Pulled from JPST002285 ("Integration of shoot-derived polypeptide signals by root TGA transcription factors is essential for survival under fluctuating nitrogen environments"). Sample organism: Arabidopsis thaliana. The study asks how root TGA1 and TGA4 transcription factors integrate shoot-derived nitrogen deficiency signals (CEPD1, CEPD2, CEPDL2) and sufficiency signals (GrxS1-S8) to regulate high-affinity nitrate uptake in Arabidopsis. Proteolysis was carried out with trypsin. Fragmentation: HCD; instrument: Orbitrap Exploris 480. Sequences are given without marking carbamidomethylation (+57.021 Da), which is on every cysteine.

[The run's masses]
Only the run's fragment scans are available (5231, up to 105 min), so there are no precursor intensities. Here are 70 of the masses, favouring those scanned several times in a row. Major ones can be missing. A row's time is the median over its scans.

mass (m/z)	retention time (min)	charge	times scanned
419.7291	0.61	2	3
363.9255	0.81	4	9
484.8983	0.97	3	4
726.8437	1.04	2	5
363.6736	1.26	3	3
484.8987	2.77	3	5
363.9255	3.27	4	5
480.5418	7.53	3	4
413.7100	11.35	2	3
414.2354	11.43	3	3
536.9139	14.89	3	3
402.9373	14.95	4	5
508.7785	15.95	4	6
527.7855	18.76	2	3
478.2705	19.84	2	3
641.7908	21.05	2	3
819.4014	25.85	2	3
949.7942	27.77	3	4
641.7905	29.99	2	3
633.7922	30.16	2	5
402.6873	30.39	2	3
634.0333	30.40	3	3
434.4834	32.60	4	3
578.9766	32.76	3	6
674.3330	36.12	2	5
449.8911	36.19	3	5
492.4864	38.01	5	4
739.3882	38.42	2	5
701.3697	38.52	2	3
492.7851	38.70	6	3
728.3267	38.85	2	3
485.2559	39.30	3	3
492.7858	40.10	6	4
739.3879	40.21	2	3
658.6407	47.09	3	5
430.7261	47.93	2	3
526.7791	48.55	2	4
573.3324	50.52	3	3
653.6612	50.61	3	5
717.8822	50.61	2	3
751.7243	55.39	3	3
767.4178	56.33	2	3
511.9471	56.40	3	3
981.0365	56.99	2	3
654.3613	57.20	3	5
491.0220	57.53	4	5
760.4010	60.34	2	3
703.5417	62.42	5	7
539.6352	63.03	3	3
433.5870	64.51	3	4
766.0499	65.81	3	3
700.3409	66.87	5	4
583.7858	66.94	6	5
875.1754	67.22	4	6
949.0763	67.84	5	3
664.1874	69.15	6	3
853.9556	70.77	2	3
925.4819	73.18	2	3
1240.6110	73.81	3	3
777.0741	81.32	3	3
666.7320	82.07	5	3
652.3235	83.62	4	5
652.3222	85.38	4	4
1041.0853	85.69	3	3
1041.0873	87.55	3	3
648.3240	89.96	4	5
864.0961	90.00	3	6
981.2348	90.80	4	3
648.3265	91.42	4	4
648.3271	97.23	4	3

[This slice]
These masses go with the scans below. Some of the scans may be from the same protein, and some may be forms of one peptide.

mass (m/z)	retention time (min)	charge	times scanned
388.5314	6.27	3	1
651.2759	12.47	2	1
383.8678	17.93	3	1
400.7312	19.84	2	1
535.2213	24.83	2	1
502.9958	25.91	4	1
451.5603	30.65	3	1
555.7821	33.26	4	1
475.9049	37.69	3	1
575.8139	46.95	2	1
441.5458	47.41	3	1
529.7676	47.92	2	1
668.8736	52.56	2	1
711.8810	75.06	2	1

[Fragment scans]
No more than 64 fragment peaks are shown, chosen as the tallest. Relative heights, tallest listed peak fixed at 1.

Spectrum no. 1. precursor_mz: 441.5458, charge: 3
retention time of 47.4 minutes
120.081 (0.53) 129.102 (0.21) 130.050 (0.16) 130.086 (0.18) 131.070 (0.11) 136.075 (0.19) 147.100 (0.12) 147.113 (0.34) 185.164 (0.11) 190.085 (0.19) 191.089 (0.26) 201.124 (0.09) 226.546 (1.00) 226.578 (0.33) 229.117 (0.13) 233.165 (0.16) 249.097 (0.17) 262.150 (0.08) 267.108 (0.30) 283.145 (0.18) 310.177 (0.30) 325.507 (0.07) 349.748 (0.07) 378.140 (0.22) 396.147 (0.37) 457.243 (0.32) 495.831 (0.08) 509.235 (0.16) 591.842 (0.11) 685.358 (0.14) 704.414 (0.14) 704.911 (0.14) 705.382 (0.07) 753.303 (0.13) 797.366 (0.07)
Putative peptide: EHEIEDIFYK - 99%
Interpreted peaks: 120.081 imm(F); 129.102 y1-H2O; 130.086 y1-NH3; 136.075 imm(Y); 147.113 y1; 201.124 int(DI-CO); 229.117 int(DI); 249.097 b2-H2O; 267.108 b2; 310.177 y2; 378.140 b3-H2O; 396.147 b3; 457.243 y3; 509.235 b4; 685.358 y5; 753.303 b6; 797.366 y6-NH3

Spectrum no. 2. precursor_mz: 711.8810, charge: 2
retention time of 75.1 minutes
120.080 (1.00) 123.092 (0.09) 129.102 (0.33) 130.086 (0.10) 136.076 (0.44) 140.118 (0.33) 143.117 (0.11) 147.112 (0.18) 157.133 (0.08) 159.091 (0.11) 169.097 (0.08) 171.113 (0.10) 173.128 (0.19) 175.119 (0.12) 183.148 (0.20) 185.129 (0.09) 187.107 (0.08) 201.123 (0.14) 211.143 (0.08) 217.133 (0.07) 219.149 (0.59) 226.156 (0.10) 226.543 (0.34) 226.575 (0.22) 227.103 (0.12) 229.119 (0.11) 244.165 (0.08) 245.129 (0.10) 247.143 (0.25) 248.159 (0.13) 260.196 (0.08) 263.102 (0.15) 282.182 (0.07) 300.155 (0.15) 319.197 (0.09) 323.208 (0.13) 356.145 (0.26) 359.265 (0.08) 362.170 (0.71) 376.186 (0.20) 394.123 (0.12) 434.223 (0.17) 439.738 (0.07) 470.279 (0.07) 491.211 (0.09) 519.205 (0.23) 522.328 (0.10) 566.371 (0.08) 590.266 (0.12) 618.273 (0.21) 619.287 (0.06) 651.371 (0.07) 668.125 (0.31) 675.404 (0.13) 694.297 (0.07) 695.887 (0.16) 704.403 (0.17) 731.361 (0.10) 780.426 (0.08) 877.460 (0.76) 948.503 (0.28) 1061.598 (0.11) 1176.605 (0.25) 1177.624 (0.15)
Putative peptide: VFDLAPEEYVLK - 99%
Interpreted peaks: 120.080 imm(F); 129.102 y1-H2O; 130.086 y1-NH3; 136.076 imm(Y); 147.112 y1; 157.133 int(LA-CO); 169.097 int(AP); 185.129 int(LA); 201.123 int(DL-CO); 219.149 a2; 227.103 int(PE); 229.119 int(DL); 247.143 b2; 260.196 y2; 263.102 int(FD); 282.182 int(LAP); 300.155 int(DLA); 356.145 int(PEE); 359.265 y3; 362.170 b3; 376.186 int(FDL); 519.205 int(PEEY); 522.328 y4; 618.273 int(PEEYV); 651.371 y5; 731.361 int(PEEYVL); 877.460 y7; 948.503 y8; 1061.598 y9; 1176.605 y10

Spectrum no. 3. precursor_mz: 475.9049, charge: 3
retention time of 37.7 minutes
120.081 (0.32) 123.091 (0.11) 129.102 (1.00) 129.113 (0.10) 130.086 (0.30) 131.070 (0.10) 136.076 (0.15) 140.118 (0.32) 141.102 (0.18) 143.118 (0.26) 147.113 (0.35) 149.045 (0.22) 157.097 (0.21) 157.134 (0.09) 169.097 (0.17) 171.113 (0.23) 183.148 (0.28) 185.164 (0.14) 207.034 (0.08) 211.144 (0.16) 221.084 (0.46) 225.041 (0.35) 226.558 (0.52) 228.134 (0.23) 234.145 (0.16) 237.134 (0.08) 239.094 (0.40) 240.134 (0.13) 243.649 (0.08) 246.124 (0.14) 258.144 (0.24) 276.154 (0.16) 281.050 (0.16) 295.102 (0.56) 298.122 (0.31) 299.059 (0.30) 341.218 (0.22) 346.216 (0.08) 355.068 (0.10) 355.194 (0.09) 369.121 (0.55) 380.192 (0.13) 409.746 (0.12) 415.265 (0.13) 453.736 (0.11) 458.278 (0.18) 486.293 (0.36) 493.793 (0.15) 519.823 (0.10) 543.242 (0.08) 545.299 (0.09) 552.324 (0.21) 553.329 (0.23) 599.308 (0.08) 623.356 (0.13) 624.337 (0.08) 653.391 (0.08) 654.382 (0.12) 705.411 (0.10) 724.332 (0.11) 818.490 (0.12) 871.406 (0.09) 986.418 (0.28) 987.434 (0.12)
Putative peptide: IGVAVDFSDCSKK - 99%
Interpreted peaks: 120.081 imm(F); 129.102 y1-H2O; 130.086 y1-NH3; 143.118 a2; 147.113 y1; 171.113 b2; 341.218 b4; 543.242 y9^2+; 724.332 y6; 871.406 y7; 986.418 y8

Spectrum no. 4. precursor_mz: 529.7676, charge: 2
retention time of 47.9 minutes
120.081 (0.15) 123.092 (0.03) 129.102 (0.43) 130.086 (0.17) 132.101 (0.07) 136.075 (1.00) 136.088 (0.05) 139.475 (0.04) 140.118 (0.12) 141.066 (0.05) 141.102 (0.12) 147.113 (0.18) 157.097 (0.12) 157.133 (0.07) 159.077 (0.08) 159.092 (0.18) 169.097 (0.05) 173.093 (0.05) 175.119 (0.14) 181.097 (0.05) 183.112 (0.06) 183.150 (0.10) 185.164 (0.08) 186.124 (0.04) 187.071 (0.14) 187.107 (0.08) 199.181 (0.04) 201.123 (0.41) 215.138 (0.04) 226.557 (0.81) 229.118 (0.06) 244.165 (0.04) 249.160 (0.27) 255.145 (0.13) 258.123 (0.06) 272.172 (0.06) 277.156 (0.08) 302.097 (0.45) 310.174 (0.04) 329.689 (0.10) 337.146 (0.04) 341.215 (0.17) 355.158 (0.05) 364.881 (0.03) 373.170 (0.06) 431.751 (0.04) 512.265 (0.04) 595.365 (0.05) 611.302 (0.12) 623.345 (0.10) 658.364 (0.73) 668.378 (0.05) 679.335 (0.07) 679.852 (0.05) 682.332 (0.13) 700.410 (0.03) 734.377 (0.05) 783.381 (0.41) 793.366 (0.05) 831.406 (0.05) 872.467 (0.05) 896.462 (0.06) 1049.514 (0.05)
Putative peptide: ADDVPLSWR - 95%
Interpreted peaks: 159.077 a2; 159.092 imm(W); 175.119 y1; 187.071 b2; 302.097 b3; 329.689 y5^2+; 611.302 b6; 658.364 y5; 872.467 y7

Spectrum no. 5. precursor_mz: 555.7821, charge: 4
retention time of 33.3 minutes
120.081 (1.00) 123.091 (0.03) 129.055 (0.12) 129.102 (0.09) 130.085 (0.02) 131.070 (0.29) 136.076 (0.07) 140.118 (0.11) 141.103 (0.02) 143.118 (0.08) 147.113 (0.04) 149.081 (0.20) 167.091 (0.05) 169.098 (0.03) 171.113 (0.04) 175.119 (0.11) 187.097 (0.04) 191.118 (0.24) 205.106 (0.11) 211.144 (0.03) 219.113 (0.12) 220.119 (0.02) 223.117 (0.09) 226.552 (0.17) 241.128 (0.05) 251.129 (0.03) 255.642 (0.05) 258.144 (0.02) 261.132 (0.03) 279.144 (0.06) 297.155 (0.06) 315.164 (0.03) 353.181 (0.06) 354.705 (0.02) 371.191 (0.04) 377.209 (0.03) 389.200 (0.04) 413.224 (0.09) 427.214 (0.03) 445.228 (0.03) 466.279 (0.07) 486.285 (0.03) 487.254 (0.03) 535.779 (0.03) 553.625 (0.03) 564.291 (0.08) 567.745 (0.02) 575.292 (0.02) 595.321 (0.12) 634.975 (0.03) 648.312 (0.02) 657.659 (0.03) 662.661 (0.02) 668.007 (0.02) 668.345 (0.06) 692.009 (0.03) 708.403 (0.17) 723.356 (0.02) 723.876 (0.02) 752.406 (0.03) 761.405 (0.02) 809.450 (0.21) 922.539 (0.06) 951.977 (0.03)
Putative peptide: FAVDEHNKNENLTLEYKR - 99%
Interpreted peaks: 120.081 imm(F); 136.076 imm(Y); 143.118 int(AV-CO); 171.113 int(AV); 175.119 y1; 191.118 a2; 219.113 b2; 354.705 y5^2+; 466.279 y3; 553.625 y13^3+; 595.321 y4; 634.975 y15^3+; 668.007 y16^3+; 668.345 y16^3+ isotope; 708.403 y5; 752.406 y12-H2O^2+; 761.405 y12^2+; 809.450 y6; 922.539 y7; 951.977 y15^2+

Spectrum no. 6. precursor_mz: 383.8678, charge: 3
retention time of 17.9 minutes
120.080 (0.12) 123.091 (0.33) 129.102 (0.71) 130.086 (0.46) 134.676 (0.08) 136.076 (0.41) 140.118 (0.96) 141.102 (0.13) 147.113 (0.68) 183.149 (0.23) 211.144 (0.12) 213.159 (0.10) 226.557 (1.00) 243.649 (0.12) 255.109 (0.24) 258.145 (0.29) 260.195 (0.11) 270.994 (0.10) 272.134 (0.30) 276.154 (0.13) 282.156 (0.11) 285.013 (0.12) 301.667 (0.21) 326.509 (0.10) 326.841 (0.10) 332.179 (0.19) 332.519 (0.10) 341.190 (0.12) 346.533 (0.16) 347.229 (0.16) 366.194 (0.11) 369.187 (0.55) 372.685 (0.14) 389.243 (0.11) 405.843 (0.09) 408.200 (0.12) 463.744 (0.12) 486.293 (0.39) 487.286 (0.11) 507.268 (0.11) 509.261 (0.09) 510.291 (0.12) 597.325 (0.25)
Putative peptide: DRPPSSYSLK - 99%
Interpreted peaks: 129.102 y1-H2O; 130.086 y1-NH3; 136.076 imm(Y); 147.113 y1; 255.109 b2-NH3; 260.195 y2; 272.134 b2; 341.190 a3; 347.229 y3; 369.187 b3; 510.291 y4; 597.325 y5

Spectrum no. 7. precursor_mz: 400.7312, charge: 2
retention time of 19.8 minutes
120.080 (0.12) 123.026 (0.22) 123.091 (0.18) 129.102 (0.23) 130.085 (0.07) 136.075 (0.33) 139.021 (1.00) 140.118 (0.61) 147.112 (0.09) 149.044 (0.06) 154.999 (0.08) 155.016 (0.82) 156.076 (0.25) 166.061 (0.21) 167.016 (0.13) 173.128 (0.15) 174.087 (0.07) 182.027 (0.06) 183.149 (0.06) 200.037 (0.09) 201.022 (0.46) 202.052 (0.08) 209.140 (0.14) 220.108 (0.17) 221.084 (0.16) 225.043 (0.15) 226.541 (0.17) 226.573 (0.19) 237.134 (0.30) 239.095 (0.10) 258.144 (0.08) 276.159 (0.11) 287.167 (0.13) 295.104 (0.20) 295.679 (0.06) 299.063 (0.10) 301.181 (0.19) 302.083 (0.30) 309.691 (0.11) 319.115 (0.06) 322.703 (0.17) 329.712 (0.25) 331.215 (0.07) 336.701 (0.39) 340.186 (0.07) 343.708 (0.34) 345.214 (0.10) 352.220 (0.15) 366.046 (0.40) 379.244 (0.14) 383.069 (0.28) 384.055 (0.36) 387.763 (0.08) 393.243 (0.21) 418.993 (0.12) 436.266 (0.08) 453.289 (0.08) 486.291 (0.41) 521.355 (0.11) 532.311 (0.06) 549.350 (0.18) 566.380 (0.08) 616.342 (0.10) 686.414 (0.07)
Putative peptide: NSIPLEK - 90%
Interpreted peaks: 129.102 y1-H2O; 130.085 y1-NH3; 147.112 y1; 174.087 a2; 258.144 y2-H2O; 276.159 y2; 287.167 a3; 343.708 y6^2+; 486.291 y4; 686.414 y6

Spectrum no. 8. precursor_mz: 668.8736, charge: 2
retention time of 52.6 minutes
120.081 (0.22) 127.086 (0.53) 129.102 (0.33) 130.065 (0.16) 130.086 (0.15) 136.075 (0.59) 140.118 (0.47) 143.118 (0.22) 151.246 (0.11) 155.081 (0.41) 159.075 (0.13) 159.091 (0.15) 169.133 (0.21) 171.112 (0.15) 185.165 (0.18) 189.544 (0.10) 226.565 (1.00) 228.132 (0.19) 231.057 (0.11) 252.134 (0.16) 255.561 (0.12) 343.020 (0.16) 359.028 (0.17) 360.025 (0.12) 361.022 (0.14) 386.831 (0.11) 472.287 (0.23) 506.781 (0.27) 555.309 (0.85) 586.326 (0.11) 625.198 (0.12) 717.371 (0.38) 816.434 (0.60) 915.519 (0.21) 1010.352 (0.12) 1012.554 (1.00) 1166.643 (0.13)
Putative peptide: VAGPPVVMNPISR - 99%
Interpreted peaks: 127.086 int(GP-CO); 143.118 a2; 155.081 int(GP); 171.112 b2; 228.132 b3; 252.134 int(GPP); 472.287 y4; 506.781 y9^2+; 555.309 y10^2+; 586.326 y5; 717.371 y6; 816.434 y7; 915.519 y8; 1012.554 y9; 1166.643 y11

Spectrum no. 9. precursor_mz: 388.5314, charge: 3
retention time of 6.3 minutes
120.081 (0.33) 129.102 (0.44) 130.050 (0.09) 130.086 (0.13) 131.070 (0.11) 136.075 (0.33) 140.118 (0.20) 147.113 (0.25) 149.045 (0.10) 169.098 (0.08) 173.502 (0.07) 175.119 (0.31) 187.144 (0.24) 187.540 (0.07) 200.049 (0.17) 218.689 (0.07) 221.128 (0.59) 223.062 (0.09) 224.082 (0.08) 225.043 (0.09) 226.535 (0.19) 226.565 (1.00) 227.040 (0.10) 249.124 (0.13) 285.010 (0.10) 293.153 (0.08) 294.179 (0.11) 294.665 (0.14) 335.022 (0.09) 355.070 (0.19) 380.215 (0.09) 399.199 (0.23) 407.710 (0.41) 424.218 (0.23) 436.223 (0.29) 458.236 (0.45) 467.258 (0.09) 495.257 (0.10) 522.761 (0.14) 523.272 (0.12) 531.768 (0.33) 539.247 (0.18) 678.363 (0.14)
Putative peptide: TFTPERQER - 99%
Interpreted peaks: 120.081 imm(F); 175.119 y1; 221.128 a2; 249.124 b2; 294.665 y4^2+; 399.199 y6-NH3^2+; 407.710 y6^2+; 458.236 y7^2+; 522.761 y8-H2O^2+; 531.768 y8^2+

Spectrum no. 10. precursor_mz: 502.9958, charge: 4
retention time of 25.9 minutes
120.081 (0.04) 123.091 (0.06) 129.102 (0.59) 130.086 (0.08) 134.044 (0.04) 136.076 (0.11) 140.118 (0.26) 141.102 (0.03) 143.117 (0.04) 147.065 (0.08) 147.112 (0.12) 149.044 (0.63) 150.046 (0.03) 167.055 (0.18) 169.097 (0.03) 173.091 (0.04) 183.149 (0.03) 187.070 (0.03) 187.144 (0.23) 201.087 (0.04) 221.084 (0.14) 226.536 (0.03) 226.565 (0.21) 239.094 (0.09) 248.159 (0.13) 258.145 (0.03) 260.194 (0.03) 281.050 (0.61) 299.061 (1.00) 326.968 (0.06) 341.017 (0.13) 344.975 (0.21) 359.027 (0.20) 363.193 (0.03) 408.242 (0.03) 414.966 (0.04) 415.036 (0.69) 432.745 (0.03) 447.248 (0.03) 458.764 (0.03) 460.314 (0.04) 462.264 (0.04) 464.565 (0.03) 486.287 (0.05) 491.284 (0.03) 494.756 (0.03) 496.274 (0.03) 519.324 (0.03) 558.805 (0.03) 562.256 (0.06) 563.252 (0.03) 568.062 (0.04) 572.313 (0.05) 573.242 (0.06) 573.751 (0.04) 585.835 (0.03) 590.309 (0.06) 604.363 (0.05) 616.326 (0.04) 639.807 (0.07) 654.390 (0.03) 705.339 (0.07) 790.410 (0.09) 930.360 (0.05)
Putative peptide: SKGDNDLHYDPYIKDTK - 90%
Interpreted peaks: 129.102 y1-H2O; 130.086 y1-NH3; 136.076 imm(Y); 147.112 y1; 173.091 y3-H2O^2+; 248.159 y2; 363.193 y3; 432.745 y7^2+; 491.284 y4; 573.242 b10^2+; 604.363 y5

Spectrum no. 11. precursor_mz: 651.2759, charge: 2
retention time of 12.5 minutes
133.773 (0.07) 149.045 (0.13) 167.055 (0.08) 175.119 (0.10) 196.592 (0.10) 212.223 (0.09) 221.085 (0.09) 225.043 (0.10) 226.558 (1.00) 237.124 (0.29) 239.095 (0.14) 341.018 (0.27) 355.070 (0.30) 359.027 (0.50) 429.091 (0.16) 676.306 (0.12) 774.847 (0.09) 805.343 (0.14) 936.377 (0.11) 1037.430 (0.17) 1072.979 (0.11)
Putative peptide: TYTMEGSNQDR - 99%
Interpreted peaks: 175.119 y1; 237.124 a2; 676.306 y6; 805.343 y7; 936.377 y8; 1037.430 y9

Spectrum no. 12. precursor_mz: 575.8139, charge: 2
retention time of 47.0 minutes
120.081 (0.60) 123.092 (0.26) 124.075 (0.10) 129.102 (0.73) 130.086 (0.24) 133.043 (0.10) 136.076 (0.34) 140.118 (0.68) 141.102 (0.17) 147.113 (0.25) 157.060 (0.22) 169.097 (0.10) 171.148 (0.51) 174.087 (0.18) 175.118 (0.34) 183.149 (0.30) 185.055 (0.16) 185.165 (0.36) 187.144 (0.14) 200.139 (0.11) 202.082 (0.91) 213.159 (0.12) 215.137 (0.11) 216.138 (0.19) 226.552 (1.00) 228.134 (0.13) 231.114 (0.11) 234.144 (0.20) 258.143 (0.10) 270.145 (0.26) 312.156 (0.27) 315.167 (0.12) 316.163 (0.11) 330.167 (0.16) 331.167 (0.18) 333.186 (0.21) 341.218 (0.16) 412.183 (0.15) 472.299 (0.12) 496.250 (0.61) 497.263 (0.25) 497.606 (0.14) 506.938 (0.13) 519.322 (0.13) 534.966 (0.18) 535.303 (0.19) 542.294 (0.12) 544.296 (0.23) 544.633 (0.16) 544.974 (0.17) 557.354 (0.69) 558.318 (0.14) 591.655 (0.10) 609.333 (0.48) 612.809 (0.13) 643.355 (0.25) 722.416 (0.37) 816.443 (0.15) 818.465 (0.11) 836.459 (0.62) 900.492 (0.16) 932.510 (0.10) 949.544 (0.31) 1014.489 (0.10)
Putative peptide: SNLNLLYSAR - 99%
Interpreted peaks: 136.076 imm(Y); 174.087 a2; 175.118 y1; 185.055 b2-NH3; 202.082 b2; 315.167 b3; 316.163 y3-NH3; 333.186 y3; 341.218 int(LNL); 412.183 b4-NH3; 496.250 y4; 542.294 b5; 609.333 y5; 722.416 y6; 836.459 y7; 932.510 y8-NH3; 949.544 y8

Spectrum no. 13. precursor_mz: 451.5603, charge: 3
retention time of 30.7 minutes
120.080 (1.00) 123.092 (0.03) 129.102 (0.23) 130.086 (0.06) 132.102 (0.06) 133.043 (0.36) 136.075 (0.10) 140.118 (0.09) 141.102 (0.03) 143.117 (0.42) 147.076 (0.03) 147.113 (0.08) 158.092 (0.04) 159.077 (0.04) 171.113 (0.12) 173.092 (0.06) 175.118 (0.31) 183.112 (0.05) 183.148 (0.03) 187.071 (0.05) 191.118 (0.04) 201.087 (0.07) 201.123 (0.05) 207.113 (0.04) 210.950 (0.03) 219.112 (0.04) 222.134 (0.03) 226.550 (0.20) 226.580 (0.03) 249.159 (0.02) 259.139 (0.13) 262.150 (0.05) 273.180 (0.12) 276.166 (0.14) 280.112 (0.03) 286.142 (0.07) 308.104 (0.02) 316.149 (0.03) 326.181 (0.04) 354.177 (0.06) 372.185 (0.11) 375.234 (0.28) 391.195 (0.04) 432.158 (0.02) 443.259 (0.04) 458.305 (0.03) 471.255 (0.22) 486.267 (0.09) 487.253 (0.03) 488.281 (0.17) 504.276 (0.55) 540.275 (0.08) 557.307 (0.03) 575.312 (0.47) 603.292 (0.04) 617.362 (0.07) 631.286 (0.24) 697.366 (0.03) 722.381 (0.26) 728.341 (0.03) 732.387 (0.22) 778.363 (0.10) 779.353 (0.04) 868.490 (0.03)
Putative peptide: KAGDVCFAEVTR - 99%
Interpreted peaks: 120.080 b3-H2O^2+; 133.043 imm(C(cam)); 158.092 y1-NH3; 173.092 int(AE-CO); 175.118 y1; 183.112 b2-NH3; 191.118 int(FA-CO); 201.087 int(AE); 201.123 int(VT); 219.112 int(FA); 259.139 y2-NH3; 276.166 y2; 280.112 int(CF-CO); 308.104 int(CF); 316.149 b6^2+; 354.177 b4-H2O; 372.185 b4; 375.234 y3; 443.259 a5; 471.255 b5; 486.267 y4-H2O; 487.253 y4-NH3; 504.276 y4; 557.307 y5-H2O; 575.312 y5; 603.292 a6; 631.286 b6; 722.381 y6

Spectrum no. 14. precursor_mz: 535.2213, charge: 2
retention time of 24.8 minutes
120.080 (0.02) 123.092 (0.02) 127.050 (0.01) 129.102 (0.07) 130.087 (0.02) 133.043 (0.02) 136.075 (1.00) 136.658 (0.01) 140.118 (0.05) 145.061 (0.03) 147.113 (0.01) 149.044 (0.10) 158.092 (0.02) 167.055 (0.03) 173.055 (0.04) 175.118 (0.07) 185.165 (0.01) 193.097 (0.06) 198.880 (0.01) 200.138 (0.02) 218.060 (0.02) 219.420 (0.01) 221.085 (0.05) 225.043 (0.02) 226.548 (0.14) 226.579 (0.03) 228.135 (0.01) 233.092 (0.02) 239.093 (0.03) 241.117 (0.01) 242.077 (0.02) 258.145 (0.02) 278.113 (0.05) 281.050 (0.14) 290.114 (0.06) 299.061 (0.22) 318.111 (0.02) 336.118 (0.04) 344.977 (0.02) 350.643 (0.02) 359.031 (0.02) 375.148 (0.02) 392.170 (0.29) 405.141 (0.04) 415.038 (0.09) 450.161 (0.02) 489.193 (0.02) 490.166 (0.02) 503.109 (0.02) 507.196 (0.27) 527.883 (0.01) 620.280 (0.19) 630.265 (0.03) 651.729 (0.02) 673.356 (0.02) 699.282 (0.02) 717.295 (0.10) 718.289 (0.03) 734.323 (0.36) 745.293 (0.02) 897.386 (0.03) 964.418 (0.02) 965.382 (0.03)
Putative peptide: DGYNLDGCR - 99%
Interpreted peaks: 133.043 imm(C(cam)); 136.075 imm(Y); 145.061 a2; 158.092 y1-NH3; 173.055 b2; 175.118 y1; 200.138 int(NL-CO); 218.060 int(GC); 228.135 int(NL); 278.113 int(YN); 318.111 b3-H2O; 336.118 b3; 375.148 y3-NH3; 392.170 y3; 450.161 b4; 490.166 y4-NH3; 507.196 y4; 620.280 y5; 734.323 y6; 897.386 y7

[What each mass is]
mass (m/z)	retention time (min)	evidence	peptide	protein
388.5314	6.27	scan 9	TFTPERQER	CAT2
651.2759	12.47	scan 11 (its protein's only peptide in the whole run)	TYTMEGSNQDR	KIN14B (rests on one peptide)
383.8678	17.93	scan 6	DRPPSSYSLK	MATH domain-containing protein (A0A384KW99)
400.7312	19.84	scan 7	NSIPLEK	ANN1
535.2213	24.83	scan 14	DGYNLDGCR	SR34A
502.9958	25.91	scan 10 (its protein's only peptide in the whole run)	SKGDNDLHYDPYIKDTK	accD (rests on one peptide)
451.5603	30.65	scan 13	KAGDVCFAEVTR	SR34A
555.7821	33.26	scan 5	FAVDEHNKNENLTLEYKR	CYS1
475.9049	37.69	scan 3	IGVAVDFSDCSKK	hypothetical protein (A0A384KJY5)
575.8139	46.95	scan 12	SNLNLLYSAR	G6PD2 (or a close relative)
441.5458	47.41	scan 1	EHEIEDIFYK	SR34A
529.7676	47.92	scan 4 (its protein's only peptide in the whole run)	ADDVPLSWR	APS4 (or a close relative) (rests on one peptide)
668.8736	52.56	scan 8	VAGPPVVMNPISR	Uncharacterized protein (A0A5S9XP14)
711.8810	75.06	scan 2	VFDLAPEEYVLK	APA1 (or a close relative)

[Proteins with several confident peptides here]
- Scans 1, 13 and 14: 3 peptides of Serine/arginine-rich splicing factor SR34A (SR34A, A2RVS6). These scans cover residues 20-29, 66-74 and 144-155 of its 300 residues.